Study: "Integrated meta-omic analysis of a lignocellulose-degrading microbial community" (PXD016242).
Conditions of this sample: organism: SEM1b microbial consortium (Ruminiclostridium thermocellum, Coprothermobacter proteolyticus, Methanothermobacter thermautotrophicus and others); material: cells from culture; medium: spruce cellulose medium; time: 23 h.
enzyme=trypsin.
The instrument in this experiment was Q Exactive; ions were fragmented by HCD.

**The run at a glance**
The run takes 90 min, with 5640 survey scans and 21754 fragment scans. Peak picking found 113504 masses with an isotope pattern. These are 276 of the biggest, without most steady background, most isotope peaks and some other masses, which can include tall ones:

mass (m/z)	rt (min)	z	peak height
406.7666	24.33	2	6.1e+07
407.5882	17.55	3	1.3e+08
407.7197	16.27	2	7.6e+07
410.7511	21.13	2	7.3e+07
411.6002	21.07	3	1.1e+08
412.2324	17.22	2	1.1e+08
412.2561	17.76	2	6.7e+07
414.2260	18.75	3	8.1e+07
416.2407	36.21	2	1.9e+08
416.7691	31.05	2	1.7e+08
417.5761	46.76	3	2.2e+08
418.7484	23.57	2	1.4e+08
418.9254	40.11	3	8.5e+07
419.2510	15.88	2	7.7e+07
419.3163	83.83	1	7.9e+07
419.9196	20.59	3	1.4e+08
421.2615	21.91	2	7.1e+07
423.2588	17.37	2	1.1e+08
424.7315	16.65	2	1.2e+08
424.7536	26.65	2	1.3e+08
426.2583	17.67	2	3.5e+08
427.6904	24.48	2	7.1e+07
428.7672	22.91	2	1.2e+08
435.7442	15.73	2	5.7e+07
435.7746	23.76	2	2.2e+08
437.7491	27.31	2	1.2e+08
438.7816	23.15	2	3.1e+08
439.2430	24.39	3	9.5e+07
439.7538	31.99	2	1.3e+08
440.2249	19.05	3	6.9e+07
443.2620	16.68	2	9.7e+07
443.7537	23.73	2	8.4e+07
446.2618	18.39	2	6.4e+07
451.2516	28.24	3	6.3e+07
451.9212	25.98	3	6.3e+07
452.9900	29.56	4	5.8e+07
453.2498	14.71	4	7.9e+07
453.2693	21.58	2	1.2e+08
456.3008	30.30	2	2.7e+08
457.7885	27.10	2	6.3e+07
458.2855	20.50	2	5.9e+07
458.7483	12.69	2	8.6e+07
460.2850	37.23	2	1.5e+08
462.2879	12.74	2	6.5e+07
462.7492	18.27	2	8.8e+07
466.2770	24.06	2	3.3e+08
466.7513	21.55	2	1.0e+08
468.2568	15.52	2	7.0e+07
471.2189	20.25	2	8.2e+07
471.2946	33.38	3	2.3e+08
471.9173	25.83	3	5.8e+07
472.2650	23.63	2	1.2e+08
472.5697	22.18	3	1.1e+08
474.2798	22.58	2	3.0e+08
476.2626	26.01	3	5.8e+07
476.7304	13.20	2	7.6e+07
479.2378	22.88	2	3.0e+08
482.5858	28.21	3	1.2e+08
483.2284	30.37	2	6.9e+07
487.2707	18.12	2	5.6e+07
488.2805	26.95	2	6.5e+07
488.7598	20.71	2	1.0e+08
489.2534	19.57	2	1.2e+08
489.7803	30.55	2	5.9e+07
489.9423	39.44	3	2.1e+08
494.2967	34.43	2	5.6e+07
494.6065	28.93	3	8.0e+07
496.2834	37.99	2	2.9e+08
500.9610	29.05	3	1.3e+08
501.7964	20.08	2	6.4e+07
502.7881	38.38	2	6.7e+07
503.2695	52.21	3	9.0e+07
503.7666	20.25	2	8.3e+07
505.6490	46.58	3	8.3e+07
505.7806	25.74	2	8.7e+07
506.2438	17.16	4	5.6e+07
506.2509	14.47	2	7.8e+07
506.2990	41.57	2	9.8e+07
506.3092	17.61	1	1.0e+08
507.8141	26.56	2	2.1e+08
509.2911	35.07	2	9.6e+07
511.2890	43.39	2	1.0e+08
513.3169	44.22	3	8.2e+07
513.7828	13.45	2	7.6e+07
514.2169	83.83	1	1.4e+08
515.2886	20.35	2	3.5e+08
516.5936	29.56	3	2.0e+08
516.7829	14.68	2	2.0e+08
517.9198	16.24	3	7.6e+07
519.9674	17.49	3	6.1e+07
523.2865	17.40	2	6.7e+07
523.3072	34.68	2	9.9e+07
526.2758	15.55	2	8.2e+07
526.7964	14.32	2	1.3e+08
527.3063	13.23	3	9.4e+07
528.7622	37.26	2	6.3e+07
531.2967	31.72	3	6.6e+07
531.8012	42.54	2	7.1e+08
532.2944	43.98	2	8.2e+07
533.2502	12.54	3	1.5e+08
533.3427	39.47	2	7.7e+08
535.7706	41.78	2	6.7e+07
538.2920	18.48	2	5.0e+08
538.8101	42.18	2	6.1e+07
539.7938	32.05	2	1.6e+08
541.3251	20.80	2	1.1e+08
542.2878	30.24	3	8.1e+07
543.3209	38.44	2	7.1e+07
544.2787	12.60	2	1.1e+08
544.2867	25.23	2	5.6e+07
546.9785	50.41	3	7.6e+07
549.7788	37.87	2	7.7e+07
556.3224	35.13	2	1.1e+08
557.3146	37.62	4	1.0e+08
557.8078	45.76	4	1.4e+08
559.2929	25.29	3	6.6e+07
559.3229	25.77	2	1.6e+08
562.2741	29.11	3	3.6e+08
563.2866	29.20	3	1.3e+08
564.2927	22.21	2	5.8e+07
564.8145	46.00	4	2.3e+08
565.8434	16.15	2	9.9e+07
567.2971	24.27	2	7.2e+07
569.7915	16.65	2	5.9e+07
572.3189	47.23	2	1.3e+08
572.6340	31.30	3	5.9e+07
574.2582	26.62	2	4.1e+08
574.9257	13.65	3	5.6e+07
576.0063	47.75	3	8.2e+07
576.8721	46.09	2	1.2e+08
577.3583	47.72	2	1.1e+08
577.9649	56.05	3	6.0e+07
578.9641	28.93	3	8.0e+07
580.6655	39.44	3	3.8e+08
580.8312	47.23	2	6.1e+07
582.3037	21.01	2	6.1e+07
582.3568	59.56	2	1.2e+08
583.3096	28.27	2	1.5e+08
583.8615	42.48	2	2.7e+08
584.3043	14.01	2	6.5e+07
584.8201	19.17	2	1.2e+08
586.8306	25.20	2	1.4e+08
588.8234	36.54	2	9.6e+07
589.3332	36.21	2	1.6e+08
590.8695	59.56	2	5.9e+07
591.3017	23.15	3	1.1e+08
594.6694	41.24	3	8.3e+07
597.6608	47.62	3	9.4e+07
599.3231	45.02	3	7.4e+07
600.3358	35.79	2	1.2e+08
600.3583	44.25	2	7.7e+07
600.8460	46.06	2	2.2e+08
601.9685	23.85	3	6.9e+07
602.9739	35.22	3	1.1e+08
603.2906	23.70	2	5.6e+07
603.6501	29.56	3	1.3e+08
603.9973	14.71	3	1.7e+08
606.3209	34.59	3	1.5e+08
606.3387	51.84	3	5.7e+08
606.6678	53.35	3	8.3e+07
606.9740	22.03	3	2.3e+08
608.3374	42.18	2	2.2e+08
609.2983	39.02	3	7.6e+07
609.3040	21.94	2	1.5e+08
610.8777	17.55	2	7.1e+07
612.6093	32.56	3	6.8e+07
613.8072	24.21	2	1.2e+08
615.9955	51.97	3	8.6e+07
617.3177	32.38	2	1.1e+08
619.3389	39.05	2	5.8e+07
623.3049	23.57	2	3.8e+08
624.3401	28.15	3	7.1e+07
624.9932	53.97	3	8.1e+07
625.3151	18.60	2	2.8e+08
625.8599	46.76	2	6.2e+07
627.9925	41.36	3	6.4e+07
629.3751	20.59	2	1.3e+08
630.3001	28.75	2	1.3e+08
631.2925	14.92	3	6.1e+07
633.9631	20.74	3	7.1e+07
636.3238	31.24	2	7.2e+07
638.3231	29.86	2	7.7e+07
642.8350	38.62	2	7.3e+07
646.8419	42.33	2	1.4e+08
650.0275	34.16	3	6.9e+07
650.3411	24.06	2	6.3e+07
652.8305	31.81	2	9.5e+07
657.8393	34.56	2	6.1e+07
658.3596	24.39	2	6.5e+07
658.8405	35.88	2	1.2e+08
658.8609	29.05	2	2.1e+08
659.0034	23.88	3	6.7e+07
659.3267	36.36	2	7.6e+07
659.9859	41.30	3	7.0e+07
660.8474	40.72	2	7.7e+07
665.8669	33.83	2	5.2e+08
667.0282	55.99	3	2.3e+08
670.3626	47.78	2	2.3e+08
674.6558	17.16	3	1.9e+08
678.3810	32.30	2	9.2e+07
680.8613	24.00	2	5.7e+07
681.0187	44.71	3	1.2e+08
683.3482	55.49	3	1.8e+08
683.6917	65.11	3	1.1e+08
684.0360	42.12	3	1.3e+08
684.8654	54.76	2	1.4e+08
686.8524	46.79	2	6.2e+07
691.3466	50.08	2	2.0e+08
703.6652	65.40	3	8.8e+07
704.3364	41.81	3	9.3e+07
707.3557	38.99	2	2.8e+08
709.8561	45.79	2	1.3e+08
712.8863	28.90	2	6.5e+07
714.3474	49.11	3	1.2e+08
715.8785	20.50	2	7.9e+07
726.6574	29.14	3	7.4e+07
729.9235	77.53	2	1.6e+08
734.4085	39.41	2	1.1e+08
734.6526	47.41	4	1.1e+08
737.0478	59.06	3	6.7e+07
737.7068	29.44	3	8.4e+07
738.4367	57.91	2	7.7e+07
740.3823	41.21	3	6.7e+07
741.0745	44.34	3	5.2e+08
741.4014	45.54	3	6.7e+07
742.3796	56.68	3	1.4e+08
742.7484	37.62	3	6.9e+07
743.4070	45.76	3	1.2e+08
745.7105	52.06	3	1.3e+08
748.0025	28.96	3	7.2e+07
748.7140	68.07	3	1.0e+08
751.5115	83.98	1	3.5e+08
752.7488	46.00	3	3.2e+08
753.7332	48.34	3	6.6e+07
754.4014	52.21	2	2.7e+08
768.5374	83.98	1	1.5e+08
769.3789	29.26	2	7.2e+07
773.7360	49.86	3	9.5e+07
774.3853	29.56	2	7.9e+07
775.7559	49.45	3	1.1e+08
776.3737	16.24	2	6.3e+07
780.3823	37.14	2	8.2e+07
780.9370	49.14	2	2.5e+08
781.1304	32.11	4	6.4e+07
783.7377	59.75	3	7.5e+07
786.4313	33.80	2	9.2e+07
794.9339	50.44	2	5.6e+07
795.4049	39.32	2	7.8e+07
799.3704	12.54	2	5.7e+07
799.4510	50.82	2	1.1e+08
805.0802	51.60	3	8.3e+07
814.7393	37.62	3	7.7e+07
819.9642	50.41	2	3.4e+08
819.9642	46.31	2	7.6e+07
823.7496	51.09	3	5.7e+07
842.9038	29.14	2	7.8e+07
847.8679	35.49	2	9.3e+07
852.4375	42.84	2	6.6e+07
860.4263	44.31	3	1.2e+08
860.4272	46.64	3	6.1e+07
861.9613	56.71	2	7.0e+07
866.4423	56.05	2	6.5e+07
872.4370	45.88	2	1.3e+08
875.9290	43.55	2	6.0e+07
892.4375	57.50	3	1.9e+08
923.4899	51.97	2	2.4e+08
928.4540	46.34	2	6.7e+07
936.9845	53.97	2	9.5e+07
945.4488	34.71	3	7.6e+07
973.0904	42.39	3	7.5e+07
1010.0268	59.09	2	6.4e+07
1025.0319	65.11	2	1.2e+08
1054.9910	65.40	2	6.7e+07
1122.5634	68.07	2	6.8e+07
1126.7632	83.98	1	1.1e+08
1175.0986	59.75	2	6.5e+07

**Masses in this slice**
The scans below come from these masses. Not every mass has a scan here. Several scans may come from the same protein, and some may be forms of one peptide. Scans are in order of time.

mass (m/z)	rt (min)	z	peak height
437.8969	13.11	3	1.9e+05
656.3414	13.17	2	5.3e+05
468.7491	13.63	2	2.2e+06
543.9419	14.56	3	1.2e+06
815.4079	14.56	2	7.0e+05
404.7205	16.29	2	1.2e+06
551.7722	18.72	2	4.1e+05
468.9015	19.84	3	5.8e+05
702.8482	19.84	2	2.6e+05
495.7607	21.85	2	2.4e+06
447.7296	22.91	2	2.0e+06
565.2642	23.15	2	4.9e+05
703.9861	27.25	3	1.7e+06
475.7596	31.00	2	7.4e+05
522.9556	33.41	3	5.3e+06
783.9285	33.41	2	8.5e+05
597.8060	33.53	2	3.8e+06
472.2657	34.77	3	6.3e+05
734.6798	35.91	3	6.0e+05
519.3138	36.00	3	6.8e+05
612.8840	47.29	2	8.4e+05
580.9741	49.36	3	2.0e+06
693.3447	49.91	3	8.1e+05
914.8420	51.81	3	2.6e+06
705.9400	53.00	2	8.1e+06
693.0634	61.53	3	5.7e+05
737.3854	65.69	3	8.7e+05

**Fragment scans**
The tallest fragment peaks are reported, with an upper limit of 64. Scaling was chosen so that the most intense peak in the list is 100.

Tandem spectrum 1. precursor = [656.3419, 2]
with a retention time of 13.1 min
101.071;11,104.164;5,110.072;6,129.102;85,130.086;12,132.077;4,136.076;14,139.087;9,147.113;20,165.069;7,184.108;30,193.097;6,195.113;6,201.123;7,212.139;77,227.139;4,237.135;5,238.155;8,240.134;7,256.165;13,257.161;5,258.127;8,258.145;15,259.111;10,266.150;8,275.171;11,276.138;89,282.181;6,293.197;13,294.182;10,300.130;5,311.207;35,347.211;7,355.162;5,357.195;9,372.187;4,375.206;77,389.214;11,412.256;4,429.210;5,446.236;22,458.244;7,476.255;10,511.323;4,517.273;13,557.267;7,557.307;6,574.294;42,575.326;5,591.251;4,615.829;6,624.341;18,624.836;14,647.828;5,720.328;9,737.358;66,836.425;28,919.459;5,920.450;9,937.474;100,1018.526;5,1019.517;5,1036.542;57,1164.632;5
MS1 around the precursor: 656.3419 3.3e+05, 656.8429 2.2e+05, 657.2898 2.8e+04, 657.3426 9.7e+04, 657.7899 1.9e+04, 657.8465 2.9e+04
Match: M(+15.99)KVTVYGAGNQK - 99%
Peak identities: 101.071 immonium Q, 129.102 y1-H2O, 130.086 y1-NH3, 136.076 immonium Y, 147.113 y1, 201.123 internal VT, 212.139 b2-CH4SO, 257.161 y2-H2O, 258.127 b2-H2O, 258.145 y2-NH3, 259.111 b2-NH3, 275.171 y2, 276.138 b2, 300.130 internal GNQ, 311.207 b3-CH4SO, 347.211 a3, 357.195 b3-H2O, 372.187 y3-NH3, 375.206 b3, 389.214 y3, 412.256 b4-CH4SO, 429.210 y4-NH3, 446.236 y4, 458.244 b4-H2O, 476.255 b4, 511.323 b5-CH4SO, 517.273 y5, 557.267 y6-NH3, 557.307 b5-H2O, 574.294 y6, 575.326 b5, 624.341 p-CH4SO 2+, 647.828 p-NH3 2+, 720.328 y7-NH3, 737.358 y7, 836.425 y8, 919.459 y9-H2O, 920.450 y9-NH3, 937.474 y9, 1018.526 y10-H2O, 1036.542 y10, 1164.632 y11

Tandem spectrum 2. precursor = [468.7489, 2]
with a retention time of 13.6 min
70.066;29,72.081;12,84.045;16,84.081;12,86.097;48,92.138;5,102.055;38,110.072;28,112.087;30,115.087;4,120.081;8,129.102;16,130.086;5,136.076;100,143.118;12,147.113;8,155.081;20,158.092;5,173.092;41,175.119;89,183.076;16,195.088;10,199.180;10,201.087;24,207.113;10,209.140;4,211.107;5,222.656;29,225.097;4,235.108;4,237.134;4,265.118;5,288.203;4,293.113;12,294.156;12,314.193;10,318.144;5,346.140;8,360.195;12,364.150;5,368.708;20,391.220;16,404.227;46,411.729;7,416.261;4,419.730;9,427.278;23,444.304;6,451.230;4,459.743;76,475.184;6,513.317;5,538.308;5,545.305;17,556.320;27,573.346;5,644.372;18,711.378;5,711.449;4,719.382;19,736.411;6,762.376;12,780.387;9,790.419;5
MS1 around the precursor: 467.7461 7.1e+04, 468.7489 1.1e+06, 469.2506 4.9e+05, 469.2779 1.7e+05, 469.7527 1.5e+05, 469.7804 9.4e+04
Match: EAYEIRR - 99%
Peak identities: 84.045 immonium E-H2O, 86.097 immonium L/I, 102.055 a1, 112.087 immonium R-NH3, 136.076 immonium Y, 158.092 y1-NH3, 173.092 a2, 175.119 y1, 183.076 b2-H2O, 201.087 b2, 207.113 internal AY-CO, 235.108 internal AY, 265.118 internal YE-CO, 293.113 internal YE, 314.193 y2-NH3, 346.140 b3-H2O, 360.195 y5-NH3 2+, 364.150 b3, 368.708 y5 2+, 404.227 y6 2+, 427.278 y3-NH3, 444.304 y3, 459.743 p-H2O 2+, 475.184 b4-H2O, 556.320 y4-NH3, 573.346 y4, 719.382 y5-NH3, 736.411 y5, 762.376 b6, 790.419 y6-NH3

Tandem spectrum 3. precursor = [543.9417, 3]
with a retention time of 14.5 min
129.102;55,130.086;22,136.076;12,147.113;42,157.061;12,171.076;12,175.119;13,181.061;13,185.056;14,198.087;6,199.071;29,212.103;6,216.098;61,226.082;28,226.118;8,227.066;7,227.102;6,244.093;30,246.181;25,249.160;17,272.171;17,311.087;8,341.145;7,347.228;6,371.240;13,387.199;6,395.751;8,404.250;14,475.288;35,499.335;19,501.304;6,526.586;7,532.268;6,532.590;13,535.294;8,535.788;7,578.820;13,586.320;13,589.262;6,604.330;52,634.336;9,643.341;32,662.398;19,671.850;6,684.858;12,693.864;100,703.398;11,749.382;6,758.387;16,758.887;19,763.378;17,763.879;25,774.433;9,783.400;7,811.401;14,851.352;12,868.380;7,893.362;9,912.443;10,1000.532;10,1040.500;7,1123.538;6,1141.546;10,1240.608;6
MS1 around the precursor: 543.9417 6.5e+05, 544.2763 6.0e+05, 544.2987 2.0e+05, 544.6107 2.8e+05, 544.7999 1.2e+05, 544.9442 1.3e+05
Match: NETERPEAVEAGTVK - 99%
Peak identities: 129.102 y1-H2O, 130.086 y1-NH3, 147.113 y1, 216.098 a2, 226.082 b2-H2O, 227.066 b2-NH3, 227.102 internal PE, 244.093 b2, 246.181 y2, 347.228 y3, 387.199 internal TER, 404.250 y4, 475.288 y5, 578.820 y11 2+, 586.320 y6-H2O, 604.330 y6, 634.336 y12-H2O 2+, 643.341 y12 2+, 684.858 y13-H2O 2+, 693.864 y13 2+, 703.398 y7, 749.382 y14-H2O 2+, 758.387 y14 2+, 758.887 y14 2+ M+1, 774.433 y8, 1000.532 y10

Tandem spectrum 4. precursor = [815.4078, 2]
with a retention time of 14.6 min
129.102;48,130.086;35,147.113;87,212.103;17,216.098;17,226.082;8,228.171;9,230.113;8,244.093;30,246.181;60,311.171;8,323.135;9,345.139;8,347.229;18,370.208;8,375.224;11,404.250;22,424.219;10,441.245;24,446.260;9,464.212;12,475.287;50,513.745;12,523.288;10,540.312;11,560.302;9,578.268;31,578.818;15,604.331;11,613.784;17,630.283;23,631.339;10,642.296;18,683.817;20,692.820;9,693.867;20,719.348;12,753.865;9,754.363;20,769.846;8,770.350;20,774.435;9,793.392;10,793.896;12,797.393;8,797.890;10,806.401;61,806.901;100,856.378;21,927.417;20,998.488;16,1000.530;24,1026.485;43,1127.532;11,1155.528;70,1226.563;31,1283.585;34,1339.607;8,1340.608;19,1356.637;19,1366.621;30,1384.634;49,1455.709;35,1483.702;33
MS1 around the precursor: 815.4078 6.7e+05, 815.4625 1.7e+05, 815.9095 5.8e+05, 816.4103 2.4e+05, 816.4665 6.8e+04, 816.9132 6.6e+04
The same neutral mass as scan 3, in a different charge state and at about the same time. Shared peaks include that scan's y3, y4, y5, y6, y8, y10, y11 2+ and y13 2+.
Match: NETERPEAVEAGTVK - 99%
Peak identities: 129.102 y1-H2O, 130.086 y1-NH3, 147.113 y1, 212.103 internal AGT-H2O, 216.098 a2, 226.082 b2-H2O, 228.171 y2-H2O, 230.113 internal AGT, 244.093 b2, 246.181 y2, 345.139 b3, 347.229 y3, 404.250 y4, 464.212 b8 2+, 475.287 y5, 513.745 b9 2+, 578.268 b10 2+, 578.818 y11 2+, 604.331 y6, 613.784 b11 2+, 630.283 b5, 642.296 b12 2+, 683.817 b13-H2O 2+, 692.820 b13 2+, 693.867 y13 2+, 774.435 y8, 806.401 p-H2O 2+, 806.901 p-NH3 2+, 856.378 b7, 927.417 b8, 998.488 a9, 1000.530 y10, 1026.485 b9, 1127.532 a10, 1155.528 b10, 1226.563 b11, 1283.585 b12, 1356.637 a13, 1366.621 b13-H2O, 1384.634 b13, 1455.709 a14, 1483.702 b14

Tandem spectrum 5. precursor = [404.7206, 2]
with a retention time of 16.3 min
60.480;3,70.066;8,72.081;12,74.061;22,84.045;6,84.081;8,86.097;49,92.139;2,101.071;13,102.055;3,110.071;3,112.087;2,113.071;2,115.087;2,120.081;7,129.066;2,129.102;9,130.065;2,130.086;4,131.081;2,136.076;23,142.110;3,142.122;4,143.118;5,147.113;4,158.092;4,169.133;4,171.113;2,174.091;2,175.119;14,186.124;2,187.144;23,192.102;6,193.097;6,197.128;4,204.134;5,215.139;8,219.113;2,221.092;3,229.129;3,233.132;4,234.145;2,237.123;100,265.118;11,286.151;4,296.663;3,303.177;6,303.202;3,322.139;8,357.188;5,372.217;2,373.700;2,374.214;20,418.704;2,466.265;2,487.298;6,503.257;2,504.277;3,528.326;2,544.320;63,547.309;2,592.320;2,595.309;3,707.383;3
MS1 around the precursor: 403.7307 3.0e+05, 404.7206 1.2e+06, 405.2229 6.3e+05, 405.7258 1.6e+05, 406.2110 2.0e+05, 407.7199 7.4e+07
Match: TYGIAGAR - 99%
Peak identities: 74.061 a1, 86.097 immonium L/I, 101.071 internal AG-CO, 112.087 immonium R-NH3, 129.066 internal AG, 136.076 immonium Y, 143.118 internal GI-CO, 158.092 y1-NH3, 171.113 internal GI, 175.119 y1, 193.097 internal YG-CO, 221.092 internal YG, 229.129 y2-NH3, 237.123 a2, 265.118 b2, 286.151 y3-NH3, 303.177 y3, 322.139 b3, 357.188 y4-NH3, 374.214 y4, 487.298 y5, 544.320 y6, 707.383 y7

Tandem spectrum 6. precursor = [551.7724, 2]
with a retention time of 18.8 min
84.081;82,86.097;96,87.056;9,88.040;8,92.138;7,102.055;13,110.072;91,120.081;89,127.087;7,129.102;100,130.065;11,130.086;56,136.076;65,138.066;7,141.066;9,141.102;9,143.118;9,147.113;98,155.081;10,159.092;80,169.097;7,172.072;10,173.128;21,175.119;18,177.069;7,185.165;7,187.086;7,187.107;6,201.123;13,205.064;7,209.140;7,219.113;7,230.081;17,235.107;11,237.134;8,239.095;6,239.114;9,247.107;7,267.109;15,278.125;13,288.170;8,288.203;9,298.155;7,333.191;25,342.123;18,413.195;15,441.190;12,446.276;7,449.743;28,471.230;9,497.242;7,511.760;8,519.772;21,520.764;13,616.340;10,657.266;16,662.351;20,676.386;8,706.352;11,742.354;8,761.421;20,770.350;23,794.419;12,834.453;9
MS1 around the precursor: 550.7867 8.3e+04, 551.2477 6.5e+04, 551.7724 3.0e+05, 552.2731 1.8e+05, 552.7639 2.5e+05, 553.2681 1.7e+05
Match: M(+15.99)GHVSELWK - 99%
Peak identities: 84.081 immonium K-NH3, 86.097 immonium L/I, 102.055 immonium E, 110.072 immonium H, 129.102 y1-H2O, 130.086 y1-NH3, 141.066 b2-CH4SO, 147.113 y1, 159.092 immonium W, 169.097 internal VS-H2O, 177.069 a2, 187.107 internal VS, 205.064 b2, 209.140 internal HV-CO, 237.134 internal HV, 278.125 b3-CH4SO, 333.191 y2, 342.123 b3, 413.195 a4, 441.190 b4, 446.276 y3, 449.743 y7 2+, 519.772 p-CH4SO 2+, 657.266 b6, 662.351 y5, 706.352 b7-CH4SO, 742.354 a7, 761.421 y6, 770.350 b7

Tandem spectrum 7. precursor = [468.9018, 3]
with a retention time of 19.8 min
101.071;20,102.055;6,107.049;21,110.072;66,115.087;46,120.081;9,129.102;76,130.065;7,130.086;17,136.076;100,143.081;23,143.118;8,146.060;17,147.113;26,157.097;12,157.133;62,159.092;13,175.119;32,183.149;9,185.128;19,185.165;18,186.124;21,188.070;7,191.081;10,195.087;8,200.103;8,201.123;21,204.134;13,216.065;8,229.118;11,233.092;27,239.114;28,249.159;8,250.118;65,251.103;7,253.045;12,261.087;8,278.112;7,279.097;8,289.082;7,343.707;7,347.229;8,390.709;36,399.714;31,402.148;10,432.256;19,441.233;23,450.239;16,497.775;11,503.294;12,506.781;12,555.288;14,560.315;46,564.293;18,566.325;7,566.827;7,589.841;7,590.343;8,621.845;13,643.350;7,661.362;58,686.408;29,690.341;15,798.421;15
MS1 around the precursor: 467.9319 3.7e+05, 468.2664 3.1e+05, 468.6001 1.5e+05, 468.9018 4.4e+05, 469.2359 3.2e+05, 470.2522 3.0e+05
Match: NYDLTHTGAGSIR - 99%
Peak identities: 110.072 immonium H, 136.076 immonium Y, 175.119 y1, 201.123 internal SI, 229.118 internal DL, 239.114 internal TH, 250.118 a2, 251.103 internal YD-CO, 261.087 b2-NH3, 278.112 b2, 279.097 internal YD, 390.709 y8-H2O 2+, 399.714 y8 2+, 432.256 y4, 441.233 y9-H2O 2+, 450.239 y9 2+, 497.775 y10-H2O 2+, 503.294 y5, 506.781 y10 2+, 555.288 y11-H2O 2+, 560.315 y6, 564.293 y11 2+, 643.350 y7-H2O, 661.362 y7, 798.421 y8

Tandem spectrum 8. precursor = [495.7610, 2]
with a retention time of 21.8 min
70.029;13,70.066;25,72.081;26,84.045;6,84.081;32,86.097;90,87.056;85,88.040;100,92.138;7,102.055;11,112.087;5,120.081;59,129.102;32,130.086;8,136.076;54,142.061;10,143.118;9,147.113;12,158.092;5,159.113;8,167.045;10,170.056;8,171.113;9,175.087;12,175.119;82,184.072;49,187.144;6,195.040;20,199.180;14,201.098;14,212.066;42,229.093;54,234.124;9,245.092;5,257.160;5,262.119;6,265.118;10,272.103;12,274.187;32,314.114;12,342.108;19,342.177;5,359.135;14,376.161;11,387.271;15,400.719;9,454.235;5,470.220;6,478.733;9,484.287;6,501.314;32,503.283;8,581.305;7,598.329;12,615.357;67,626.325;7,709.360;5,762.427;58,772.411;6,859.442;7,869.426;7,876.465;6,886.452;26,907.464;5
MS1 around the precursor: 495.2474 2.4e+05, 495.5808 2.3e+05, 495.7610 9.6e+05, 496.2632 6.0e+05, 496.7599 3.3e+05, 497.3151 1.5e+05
Match: NNFNNLVR - 99%
Peak identities: 72.081 immonium V, 86.097 immonium L/I, 87.056 a1, 112.087 immonium R-NH3, 120.081 immonium F, 158.092 y1-NH3, 175.119 y1, 201.098 a2, 212.066 b2-NH3, 229.093 b2, 234.124 internal NF-CO, 257.160 y2-NH3, 262.119 internal NF, 274.187 y2, 342.177 internal NNL, 359.135 b3-NH3, 376.161 b3, 387.271 y3, 484.287 y4-NH3, 501.314 y4, 598.329 y5-NH3, 615.357 y5, 762.427 y6, 859.442 y7-NH3, 876.465 y7

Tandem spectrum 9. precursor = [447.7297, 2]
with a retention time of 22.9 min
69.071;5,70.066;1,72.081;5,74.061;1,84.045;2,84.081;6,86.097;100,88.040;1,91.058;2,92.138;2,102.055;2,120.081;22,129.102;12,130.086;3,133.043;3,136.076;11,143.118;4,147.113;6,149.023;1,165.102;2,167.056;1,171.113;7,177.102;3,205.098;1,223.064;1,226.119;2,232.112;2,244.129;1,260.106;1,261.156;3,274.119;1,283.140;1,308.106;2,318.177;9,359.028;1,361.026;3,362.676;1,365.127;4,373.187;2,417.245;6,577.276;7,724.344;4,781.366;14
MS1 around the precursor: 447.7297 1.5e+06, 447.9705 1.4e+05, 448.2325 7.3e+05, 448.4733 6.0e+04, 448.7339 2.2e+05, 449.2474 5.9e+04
Match: IGFC(+57.02)VGNK - 99%
Peak identities: 72.081 immonium V, 84.081 immonium K-NH3, 86.097 immonium L/I, 120.081 immonium F, 129.102 y1-H2O, 130.086 y1-NH3, 133.043 immonium C(cam), 143.118 a2, 147.113 y1, 171.113 b2, 177.102 internal GF-CO, 205.098 internal GF, 232.112 internal C(+57.02)V-CO, 244.129 y2-NH3, 260.106 internal C(+57.02)V, 261.156 y2, 308.106 internal FC(+57.02), 318.177 b3, 362.676 y6 2+, 365.127 internal GFC(+57.02), 417.245 y4, 577.276 b5, 724.344 y6, 781.366 y7

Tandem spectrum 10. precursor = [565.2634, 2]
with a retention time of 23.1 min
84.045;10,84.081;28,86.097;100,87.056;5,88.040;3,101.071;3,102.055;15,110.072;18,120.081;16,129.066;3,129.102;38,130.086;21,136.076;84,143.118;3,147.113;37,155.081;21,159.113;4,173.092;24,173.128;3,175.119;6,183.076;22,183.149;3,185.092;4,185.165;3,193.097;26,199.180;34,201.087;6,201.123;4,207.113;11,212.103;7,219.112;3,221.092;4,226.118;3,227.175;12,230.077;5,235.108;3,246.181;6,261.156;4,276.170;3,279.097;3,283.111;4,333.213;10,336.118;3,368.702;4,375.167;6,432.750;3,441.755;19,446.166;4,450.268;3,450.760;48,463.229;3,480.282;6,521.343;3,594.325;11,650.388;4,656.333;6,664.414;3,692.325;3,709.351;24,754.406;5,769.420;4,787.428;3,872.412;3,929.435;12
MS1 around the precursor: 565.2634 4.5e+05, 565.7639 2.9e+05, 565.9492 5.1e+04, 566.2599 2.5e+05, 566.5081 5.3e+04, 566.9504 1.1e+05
Match: EAGYDNFSVK - 99%
Peak identities: 84.045 immonium E-H2O, 84.081 immonium K-NH3, 87.056 immonium N, 88.040 immonium D, 102.055 a1, 120.081 immonium F, 129.102 y1-H2O, 130.086 y1-NH3, 136.076 immonium Y, 147.113 y1, 173.092 a2, 183.076 b2-H2O, 201.087 b2, 246.181 y2, 333.213 y3, 336.118 internal GYD, 480.282 y4, 594.325 y5, 692.325 y6-NH3, 709.351 y6, 872.412 y7, 929.435 y8

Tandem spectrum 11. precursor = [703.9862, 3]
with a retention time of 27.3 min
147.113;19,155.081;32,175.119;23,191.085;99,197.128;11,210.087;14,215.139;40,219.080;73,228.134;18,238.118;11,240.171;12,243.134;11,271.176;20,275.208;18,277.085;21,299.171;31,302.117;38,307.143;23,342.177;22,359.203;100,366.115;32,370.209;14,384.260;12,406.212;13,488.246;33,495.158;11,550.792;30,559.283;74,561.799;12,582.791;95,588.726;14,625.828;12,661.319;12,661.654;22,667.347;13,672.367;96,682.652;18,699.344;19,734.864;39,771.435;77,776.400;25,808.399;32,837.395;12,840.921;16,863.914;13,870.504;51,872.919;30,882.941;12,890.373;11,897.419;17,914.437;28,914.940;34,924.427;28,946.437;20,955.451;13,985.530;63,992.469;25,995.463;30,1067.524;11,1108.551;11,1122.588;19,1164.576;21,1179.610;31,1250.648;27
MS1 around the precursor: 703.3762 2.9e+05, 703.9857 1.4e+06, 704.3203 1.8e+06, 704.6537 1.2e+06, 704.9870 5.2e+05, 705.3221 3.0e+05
Match: MAM(+31.99)EFAM(+15.99)AGHDVVLAEPSR - 50% or M(+31.99)AMEFAM(+15.99)AGHDVVLAEPSR - 35%
The site of the modification is ambiguous.
Peak identities for the first candidate: 175.119 y1, 191.085 internal AM(+15.99)-CO, 219.080 internal AM(+15.99), 342.177 y3-NH3, 359.203 y3, 366.115 b3, 488.246 y4, 495.158 b4, 559.283 y5, 561.799 y10 2+, 625.828 y12 2+, 667.347 y13-CH4SO 2+, 672.367 y6, 682.652 p-CH4SO 3+, 699.344 y13 2+, 734.864 y14 2+, 771.435 y7, 776.400 y15-CH4SO 2+, 808.399 y15 2+, 840.921 y16-CH4SO 2+, 863.914 y16-H2O 2+, 870.504 y8, 872.919 y16 2+, 985.530 y9, 1122.588 y10, 1179.610 y11, 1250.648 y12

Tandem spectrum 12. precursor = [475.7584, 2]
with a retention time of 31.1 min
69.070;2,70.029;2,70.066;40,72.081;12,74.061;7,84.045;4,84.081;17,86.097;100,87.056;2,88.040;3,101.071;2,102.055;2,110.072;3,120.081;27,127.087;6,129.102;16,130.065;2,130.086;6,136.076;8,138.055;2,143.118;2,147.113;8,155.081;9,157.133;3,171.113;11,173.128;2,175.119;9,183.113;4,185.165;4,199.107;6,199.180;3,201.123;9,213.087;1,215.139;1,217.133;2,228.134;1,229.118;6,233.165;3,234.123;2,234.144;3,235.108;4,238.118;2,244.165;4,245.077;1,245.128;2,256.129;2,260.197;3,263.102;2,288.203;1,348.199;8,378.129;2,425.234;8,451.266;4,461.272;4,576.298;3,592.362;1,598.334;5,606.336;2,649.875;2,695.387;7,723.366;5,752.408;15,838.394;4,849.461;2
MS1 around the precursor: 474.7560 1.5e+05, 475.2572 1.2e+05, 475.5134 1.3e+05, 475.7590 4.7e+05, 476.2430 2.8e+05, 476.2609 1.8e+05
Match: TPGPFYLR - 99%
Peak identities: 70.066 immonium P, 74.061 a1, 86.097 immonium L/I, 120.081 immonium F, 127.087 internal PG-CO, 136.076 immonium Y, 155.081 internal PG, 171.113 a2, 175.119 y1, 199.107 b2, 217.133 internal PF-CO, 228.134 a3, 238.118 b3-H2O, 245.128 internal PF, 256.129 b3, 288.203 y2, 348.199 y5 2+, 425.234 y7 2+, 451.266 y3, 598.334 y4, 695.387 y5, 752.408 y6, 849.461 y7

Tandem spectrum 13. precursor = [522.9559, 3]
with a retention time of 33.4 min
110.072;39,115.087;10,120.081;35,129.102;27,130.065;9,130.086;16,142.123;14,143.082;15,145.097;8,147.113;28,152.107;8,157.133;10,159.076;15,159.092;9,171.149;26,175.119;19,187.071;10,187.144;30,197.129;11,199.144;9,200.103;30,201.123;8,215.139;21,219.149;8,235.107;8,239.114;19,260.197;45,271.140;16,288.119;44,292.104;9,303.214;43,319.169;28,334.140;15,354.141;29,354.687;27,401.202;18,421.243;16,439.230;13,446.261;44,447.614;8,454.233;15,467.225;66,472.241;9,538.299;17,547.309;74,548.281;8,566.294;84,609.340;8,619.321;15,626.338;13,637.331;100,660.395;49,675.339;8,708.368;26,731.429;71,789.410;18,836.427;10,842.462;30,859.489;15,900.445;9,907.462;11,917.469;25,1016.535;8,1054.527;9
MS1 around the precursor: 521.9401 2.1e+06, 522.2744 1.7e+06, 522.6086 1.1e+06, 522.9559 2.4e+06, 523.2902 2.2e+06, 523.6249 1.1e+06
Match: HTDLVAAQALTGELK - 99%
Peak identities: 110.072 immonium H, 115.087 internal AA-CO, 129.102 y1-H2O, 130.086 y1-NH3, 143.082 internal AA, 147.113 y1, 159.076 internal TG, 187.071 internal GE, 200.103 internal AQ, 239.114 b2, 260.197 y2, 271.140 internal AAQ, 288.119 internal TGE, 319.169 b6 2+, 354.141 b3, 354.687 b7 2+, 421.243 y8-H2O 2+, 439.230 a4, 446.261 y4, 454.233 b9 2+, 467.225 b4, 538.299 a5, 547.309 y5, 548.281 b5-H2O, 566.294 b5, 609.340 a6, 619.321 b6-H2O, 637.331 b6, 660.395 y6, 708.368 b7, 731.429 y7, 836.427 b8, 842.462 y8-NH3, 859.489 y8, 907.462 b9
Probable co-eluting peptide: LTADFVQEELDKR, 3+, precursor 521.94. Ions: 175.119 y1, 215.139 b2, 303.214 y2, 401.202 b4, 789.410 y6, 917.469 y7, 1016.535 y8

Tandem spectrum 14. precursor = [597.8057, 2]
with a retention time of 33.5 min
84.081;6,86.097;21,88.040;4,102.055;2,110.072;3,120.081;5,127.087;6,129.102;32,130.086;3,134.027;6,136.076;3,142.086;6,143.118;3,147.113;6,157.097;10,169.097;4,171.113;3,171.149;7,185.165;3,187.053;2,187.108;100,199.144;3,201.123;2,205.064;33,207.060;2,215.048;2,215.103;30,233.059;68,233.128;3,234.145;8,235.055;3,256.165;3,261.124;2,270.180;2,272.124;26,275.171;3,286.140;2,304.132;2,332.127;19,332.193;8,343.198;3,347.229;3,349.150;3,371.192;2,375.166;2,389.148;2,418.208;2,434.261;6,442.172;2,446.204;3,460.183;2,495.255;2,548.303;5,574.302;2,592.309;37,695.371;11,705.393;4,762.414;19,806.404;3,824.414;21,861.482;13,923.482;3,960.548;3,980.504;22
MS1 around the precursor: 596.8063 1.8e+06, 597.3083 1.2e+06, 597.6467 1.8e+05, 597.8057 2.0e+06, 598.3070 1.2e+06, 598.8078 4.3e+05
Match: DVGVEFNSLSK - 99%
Peak identities: 84.081 immonium K-NH3, 86.097 immonium L/I, 88.040 a1, 102.055 immonium E, 120.081 immonium F, 129.102 y1-H2O, 130.086 y1-NH3, 147.113 y1, 157.097 internal VG, 187.108 a2, 201.123 internal SL, 215.103 b2, 234.145 y2, 256.165 internal VGV, 272.124 b3, 286.140 internal GVE, 343.198 a4, 347.229 y3, 349.150 internal FNS, 371.192 b4, 434.261 y4, 548.303 y5, 695.371 y6, 806.404 y7-H2O, 824.414 y7, 923.482 y8, 980.504 y9

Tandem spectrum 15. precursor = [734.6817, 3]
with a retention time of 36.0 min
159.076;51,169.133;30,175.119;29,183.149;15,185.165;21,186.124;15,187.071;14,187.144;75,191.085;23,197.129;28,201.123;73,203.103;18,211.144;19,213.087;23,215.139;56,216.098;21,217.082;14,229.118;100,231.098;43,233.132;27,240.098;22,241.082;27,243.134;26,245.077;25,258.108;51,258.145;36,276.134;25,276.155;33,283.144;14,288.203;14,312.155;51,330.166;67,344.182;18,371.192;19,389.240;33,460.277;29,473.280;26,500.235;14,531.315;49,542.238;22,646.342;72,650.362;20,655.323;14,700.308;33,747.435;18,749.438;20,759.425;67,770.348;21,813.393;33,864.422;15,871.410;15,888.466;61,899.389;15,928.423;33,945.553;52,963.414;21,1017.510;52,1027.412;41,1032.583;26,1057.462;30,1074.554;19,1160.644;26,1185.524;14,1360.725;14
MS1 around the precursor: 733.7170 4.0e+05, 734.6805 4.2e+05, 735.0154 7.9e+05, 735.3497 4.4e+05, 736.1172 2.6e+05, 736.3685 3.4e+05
Match: SAGSM(+15.99)HLLDEQEELDAALQ(+0.98)K - 95%
Peak identities: 159.076 b2, 216.098 b3, 258.108 internal DAA, 258.145 y2-H2O, 276.155 y2, 371.192 internal LDAA, 389.240 y3, 460.277 y4, 500.235 internal QEEL, 531.315 y5, 646.342 y6, 700.308 b7, 759.425 y7, 813.393 b8, 864.422 b9-CH4SO, 888.466 y8, 928.423 b9, 1017.510 y9, 1057.462 b10, 1185.524 b11

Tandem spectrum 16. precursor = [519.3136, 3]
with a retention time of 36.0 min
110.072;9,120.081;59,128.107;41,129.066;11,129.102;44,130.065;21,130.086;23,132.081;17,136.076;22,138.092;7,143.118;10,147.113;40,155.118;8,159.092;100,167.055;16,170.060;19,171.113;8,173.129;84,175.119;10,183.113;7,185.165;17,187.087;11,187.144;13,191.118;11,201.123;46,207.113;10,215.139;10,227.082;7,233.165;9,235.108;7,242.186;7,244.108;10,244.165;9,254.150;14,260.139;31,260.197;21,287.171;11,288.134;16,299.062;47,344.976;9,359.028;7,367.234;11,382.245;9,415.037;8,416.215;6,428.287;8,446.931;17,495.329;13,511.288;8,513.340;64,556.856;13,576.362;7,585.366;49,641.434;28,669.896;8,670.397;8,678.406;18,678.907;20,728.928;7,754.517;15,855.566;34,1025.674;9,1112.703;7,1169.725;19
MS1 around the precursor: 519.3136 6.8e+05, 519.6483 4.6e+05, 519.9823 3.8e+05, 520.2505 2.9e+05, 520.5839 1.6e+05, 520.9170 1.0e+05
Match: VTWGSGLTIKPGVIK - 99%
Peak identities: 129.102 y1-H2O, 130.086 y1-NH3, 143.118 internal GL-CO, 147.113 y1, 159.092 immonium W, 171.113 internal GL, 173.129 a2, 183.113 b2-H2O, 187.144 internal LT-CO, 201.123 b2, 215.139 internal LT, 242.186 y2-H2O, 244.108 internal WG, 254.150 internal PGV, 260.139 internal TW-CO, 260.197 y2, 288.134 internal TW, 367.234 internal PGVI, 382.245 internal KPGV, 428.287 y8 2+, 513.340 y5, 556.856 y11 2+, 576.362 y12-H2O 2+, 585.366 y12 2+, 641.434 y6, 669.896 y13-NH3 2+, 670.397 y13-NH3 2+ M+1, 678.406 y13 2+, 678.907 y13 2+ M+1, 728.928 y14 2+, 754.517 y7, 855.566 y8, 1025.674 y10, 1112.703 y11, 1169.725 y12

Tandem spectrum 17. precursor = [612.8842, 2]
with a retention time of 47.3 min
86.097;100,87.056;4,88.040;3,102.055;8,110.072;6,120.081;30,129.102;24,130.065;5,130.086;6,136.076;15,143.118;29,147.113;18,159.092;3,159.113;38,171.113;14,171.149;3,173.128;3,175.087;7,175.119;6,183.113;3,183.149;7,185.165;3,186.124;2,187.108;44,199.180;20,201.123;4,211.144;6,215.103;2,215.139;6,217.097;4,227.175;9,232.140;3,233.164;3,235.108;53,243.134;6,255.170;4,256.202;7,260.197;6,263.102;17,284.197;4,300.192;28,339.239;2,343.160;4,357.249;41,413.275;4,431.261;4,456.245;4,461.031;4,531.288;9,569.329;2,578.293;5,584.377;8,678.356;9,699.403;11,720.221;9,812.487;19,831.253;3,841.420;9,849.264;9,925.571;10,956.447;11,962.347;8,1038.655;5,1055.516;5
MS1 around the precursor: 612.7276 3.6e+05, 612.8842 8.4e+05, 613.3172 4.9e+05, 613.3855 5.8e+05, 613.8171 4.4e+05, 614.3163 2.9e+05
Match: SVLIIDGGIPLK - 99%
Peak identities: 86.097 immonium L/I, 88.040 immonium D, 129.102 y1-H2O, 130.086 y1-NH3, 143.118 internal GI-CO, 147.113 y1, 159.113 a2, 171.113 internal GI, 183.149 internal IP-CO, 187.108 b2, 199.180 internal LI-CO, 211.144 internal IP, 227.175 internal LI, 260.197 y2, 300.192 b3, 339.239 y3-H2O, 343.160 internal IDGG, 357.249 y3, 413.275 b4, 584.377 y6, 699.403 y7, 812.487 y8, 925.571 y9, 1038.655 y10

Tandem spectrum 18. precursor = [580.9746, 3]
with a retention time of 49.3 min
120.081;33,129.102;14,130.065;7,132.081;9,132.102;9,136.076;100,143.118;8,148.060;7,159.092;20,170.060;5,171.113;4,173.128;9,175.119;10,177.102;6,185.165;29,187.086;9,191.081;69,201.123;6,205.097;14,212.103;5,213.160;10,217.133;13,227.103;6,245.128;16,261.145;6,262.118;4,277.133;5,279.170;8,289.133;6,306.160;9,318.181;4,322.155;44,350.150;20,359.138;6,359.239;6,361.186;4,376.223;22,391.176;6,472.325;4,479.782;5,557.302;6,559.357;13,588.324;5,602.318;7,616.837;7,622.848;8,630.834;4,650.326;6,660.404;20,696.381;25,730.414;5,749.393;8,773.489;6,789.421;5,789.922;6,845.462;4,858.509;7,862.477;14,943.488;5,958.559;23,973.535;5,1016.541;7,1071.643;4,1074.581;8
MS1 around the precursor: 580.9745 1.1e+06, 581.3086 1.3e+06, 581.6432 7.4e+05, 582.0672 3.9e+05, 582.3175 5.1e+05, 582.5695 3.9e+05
Match: YWFGLTDKKPEPFI - 99%
Peak identities: 120.081 immonium F, 132.102 y1, 136.076 immonium Y, 143.118 internal GL-CO, 159.092 immonium W, 171.113 internal GL, 177.102 internal FG-CO, 205.097 internal FG, 217.133 internal PF-CO, 227.103 internal PE, 245.128 internal PF, 279.170 y2, 318.181 internal FGL, 322.155 a2, 350.150 b2, 376.223 y3, 391.176 internal WFG, 602.318 y5, 622.848 y11 2+, 696.381 y12 2+, 730.414 y6, 789.421 y13 2+, 789.922 y13 2+ M+1, 858.509 y7, 973.535 y8, 1074.581 y9

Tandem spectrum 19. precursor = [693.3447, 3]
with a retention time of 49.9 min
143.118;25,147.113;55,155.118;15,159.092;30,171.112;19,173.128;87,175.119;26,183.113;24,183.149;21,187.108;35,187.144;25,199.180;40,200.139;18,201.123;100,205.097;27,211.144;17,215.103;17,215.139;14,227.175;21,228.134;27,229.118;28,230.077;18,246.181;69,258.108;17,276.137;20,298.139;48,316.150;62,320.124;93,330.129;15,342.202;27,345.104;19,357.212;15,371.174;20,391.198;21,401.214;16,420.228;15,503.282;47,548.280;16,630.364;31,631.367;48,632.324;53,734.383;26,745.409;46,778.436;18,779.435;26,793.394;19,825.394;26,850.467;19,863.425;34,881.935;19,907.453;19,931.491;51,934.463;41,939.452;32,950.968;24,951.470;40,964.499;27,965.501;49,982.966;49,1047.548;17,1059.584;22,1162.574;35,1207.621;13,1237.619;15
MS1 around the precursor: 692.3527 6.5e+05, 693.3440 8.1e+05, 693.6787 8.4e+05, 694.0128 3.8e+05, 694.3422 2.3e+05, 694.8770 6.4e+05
Match: LSDLNDDVM(+15.99)KWIEGAEVK - 50% or ISDLNDDVM(+15.99)KWIEGAEVK - 50%
The sequence fits with Ile and with Leu.
Peak identities for the first candidate: 147.113 y1, 159.092 immonium W, 173.128 a2, 183.113 b2-H2O, 187.108 internal DV-CO, 200.139 internal LN-CO, 201.123 b2, 215.103 internal DV, 228.134 internal LN, 229.118 internal DL, 230.077 internal ND, 246.181 y2, 258.108 internal EGA, 276.137 internal M(+15.99)K, 298.139 b3-H2O, 316.150 b3, 330.129 internal DDV, 345.104 internal NDD, 357.212 y3-H2O, 503.282 y5, 632.324 y6, 745.409 y7, 793.394 y14-CH4SO 2+, 825.394 y14 2+, 881.935 y15 2+, 907.453 y16-CH4SO 2+, 931.491 y8, 939.452 y16 2+, 950.968 y17-CH4SO 2+, 951.470 y17-CH4SO 2+ M+1, 982.966 y17 2+, 1059.584 y9

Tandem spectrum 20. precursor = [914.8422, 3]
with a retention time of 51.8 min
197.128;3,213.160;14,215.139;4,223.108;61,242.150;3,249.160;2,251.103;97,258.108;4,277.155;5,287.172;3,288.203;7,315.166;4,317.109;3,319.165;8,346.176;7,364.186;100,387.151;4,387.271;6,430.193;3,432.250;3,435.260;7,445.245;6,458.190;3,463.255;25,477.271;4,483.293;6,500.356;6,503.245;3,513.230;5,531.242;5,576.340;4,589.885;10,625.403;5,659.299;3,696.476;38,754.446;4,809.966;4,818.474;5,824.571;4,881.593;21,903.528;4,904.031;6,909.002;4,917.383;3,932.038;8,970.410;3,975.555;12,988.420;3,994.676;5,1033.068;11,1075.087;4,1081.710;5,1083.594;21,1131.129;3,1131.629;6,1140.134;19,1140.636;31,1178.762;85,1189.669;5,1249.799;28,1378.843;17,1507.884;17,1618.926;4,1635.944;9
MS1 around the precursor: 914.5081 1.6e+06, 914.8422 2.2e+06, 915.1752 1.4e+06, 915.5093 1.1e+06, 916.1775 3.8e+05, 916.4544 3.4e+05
Match: SYLVLTDSGGLQEEAPSLGKPVLVLR as its M+1 isotope - 99%
Peak identities: 197.128 internal PV, 213.160 internal LV, 215.139 internal LT, 223.108 a2, 242.150 internal LQ, 249.160 internal YL-CO, 251.103 b2, 258.108 internal QE, 277.155 internal YL, 288.203 y2, 315.166 internal SGGL, 317.109 internal DSGG, 346.176 b3-H2O, 364.186 b3, 387.151 internal QEE, 387.271 y3, 435.260 a4, 445.245 b4-H2O, 458.190 internal QEEA, 463.255 b4, 483.293 internal PSLGK, 500.356 y4, 576.340 b5, 589.885 y11 2+, 625.403 y12 2+, 696.476 y6, 754.446 y14 2+, 809.966 y15-NH3 2+, 818.474 y15 2+, 824.571 y7, 881.593 y8, 903.528 y17 2+, 904.031 y17 2+ M+1, 932.038 y18 2+, 975.555 y19 2+, 994.676 y9, 1033.068 y20 2+, 1075.087 y21-NH3 2+, 1081.710 y10, 1083.594 y21 2+, 1131.129 y22-H2O 2+, 1131.629 y22-NH3 2+, 1140.134 y22 2+, 1140.636 y22 2+ M+1, 1178.762 y11, 1189.669 y23 2+, 1249.799 y12, 1378.843 y13, 1507.884 y14, 1618.926 y15-NH3, 1635.944 y15

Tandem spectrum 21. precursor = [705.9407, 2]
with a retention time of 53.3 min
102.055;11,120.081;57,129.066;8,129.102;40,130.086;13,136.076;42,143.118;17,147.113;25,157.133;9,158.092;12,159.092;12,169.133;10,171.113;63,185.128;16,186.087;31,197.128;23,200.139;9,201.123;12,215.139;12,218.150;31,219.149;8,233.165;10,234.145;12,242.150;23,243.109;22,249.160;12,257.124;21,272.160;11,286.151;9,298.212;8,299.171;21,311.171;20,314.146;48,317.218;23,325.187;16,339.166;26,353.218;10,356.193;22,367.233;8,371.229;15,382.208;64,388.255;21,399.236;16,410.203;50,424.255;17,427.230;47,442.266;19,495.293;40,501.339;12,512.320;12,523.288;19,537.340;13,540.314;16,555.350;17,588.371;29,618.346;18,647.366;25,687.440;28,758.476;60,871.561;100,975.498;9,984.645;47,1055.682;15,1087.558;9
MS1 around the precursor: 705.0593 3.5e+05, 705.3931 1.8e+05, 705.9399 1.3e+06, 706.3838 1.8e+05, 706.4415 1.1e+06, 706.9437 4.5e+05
Match: unassigned

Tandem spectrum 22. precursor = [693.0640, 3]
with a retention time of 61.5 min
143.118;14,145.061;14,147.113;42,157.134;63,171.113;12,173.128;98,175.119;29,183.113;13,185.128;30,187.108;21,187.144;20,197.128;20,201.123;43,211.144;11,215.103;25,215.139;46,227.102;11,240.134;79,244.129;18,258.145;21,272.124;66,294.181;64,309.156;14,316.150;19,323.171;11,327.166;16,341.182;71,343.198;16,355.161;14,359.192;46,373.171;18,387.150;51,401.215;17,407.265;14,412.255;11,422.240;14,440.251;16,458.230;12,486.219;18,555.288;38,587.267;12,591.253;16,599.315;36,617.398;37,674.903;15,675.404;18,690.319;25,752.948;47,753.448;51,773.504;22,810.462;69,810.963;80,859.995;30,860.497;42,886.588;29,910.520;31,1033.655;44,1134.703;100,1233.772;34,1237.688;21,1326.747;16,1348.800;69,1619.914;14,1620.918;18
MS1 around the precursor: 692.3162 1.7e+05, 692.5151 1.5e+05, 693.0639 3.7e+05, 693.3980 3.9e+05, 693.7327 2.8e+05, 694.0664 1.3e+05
Match: GSITVDGVDVTFLRPLLFK - 99%
Peak identities: 145.061 b2, 147.113 y1, 173.128 internal SI-CO, 183.113 internal SI-H2O, 187.108 internal VD-CO, 187.144 internal IT-CO, 197.128 internal IT-H2O, 201.123 internal SI, 211.144 internal PL, 215.103 internal VD, 215.139 internal IT, 240.134 b3-H2O, 258.145 b3, 272.124 internal VDG, 294.181 y2, 316.150 internal TVD, 341.182 b4-H2O, 359.192 b4, 373.171 internal TVDG, 387.150 internal DGVD, 407.265 y3, 440.251 b5-H2O, 617.398 y5, 674.903 y11 2+, 675.404 y11 2+ M+1, 752.948 y13 2+, 753.448 y13 2+ M+1, 773.504 y6, 810.462 y14 2+, 810.963 y14 2+ M+1, 859.995 y15 2+, 860.497 y15 2+ M+1, 886.588 y7, 910.520 y16 2+, 1033.655 y8, 1134.703 y9, 1233.772 y10, 1348.800 y11, 1619.914 y14, 1620.918 y14 M+1

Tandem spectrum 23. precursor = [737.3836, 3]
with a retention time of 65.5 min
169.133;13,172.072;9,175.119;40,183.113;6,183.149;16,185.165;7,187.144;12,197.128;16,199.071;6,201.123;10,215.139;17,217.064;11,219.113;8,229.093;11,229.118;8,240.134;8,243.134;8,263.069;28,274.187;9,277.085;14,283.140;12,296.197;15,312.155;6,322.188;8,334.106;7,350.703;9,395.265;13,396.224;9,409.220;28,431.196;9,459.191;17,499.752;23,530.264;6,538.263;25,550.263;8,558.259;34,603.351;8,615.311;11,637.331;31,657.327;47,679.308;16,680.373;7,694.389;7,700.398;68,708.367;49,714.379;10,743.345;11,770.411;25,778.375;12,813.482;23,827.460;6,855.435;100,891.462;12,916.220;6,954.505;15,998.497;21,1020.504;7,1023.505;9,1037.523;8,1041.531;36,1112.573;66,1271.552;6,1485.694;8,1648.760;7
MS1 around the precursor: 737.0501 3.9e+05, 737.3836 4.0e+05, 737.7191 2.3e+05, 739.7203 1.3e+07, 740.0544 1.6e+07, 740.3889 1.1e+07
Match: unidentified

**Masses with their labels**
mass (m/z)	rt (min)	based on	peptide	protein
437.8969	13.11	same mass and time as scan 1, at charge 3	M(+15.99)KVTVYGAGNQK	5,10-methenyltetrahydromethanopterin hydrogenase (A0A7J4MXQ4)
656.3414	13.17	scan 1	M(+15.99)KVTVYGAGNQK	5,10-methenyltetrahydromethanopterin hydrogenase (A0A7J4MXQ4)
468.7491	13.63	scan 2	EAYEIRR	dapL2
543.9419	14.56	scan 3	NETERPEAVEAGTVK	wecB
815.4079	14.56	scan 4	NETERPEAVEAGTVK	wecB
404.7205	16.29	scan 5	TYGIAGAR	dapL2
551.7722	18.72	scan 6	M(+15.99)GHVSELWK	murA
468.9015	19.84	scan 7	NYDLTHTGAGSIR	murA
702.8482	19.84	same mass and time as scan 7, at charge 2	NYDLTHTGAGSIR	murA
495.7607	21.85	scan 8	NNFNNLVR	wecB
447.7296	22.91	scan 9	IGFC(+57.02)VGNK	dapL2
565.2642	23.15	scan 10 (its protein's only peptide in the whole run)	EAGYDNFSVK	Prolow-density lipoprotein receptor-related protein 1-like beta-propeller domain-containing protein (A3DI45) (rests on one peptide)
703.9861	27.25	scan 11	MAM(+31.99)EFAM(+15.99)AGHDVVLAEPSR (site uncertain)	5,10-methenyltetrahydromethanopterin hydrogenase (A0A7J4MXQ4)
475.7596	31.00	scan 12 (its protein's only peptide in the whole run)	TPGPFYLR	Transketolase central region (A3DIX5) (rests on one peptide)
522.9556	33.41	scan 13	HTDLVAAQALTGELK	5,10-methenyltetrahydromethanopterin hydrogenase (A0A7J4MXQ4)
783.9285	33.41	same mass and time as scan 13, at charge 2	HTDLVAAQALTGELK	5,10-methenyltetrahydromethanopterin hydrogenase (A0A7J4MXQ4)
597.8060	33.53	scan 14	DVGVEFNSLSK	dapL2
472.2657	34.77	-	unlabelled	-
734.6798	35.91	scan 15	SAGSM(+15.99)HLLDEQEELDAALQ(+0.98)K	5,10-methenyltetrahydromethanopterin hydrogenase (A0A7J4MXQ4)
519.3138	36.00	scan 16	VTWGSGLTIKPGVIK	murA
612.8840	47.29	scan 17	SVLIIDGGIPLK	murA
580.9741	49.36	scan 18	YWFGLTDKKPEPFI	wecB
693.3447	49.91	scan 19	LSDLNDDVM(+15.99)KWIEGAEVK (I or L uncertain)	5,10-methenyltetrahydromethanopterin hydrogenase (A0A7J4MXQ4)
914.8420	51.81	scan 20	SYLVLTDSGGLQEEAPSLGKPVLVLR as its M+1 isotope	wecB
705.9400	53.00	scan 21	unlabelled	-
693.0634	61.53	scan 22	GSITVDGVDVTFLRPLLFK	murA
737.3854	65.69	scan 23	unlabelled	-

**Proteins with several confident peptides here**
- Scans 1, 11, 13, 15 and 19: 5 peptides of 5,10-methenyltetrahydromethanopterin hydrogenase (HA285_07960, A0A7J4MXQ4, Methanothermobacter thermautotrophicus). These scans cover residues 1-12, 35-53 and 268-320 of its 341 residues.
- Scans 2, 5, 9 and 14: 4 peptides of Aminotransferase (dapL2, L7VT25, Thermoclostridium stercorarium). These scans cover residues 227-253 and 294-300 of its 388 residues.
- Scans 3, 4, 8, 18 and 20: 4 peptides of UDP-N-acetylglucosamine 2-epimerase (non-hydrolyzing) (wecB, L7VRU8, Thermoclostridium stercorarium). These scans cover residues 154-161, 282-322 and 370-383 of its 383 residues.
- Scans 6, 7, 16, 17 and 22: 5 peptides of UDP-N-acetylglucosamine 1-carboxyvinyltransferase (murA, B5Y8H0, Coprothermobacter proteolyticus). These scans cover residues 2-13, 64-91, 247-265 and 332-340 of its 425 residues.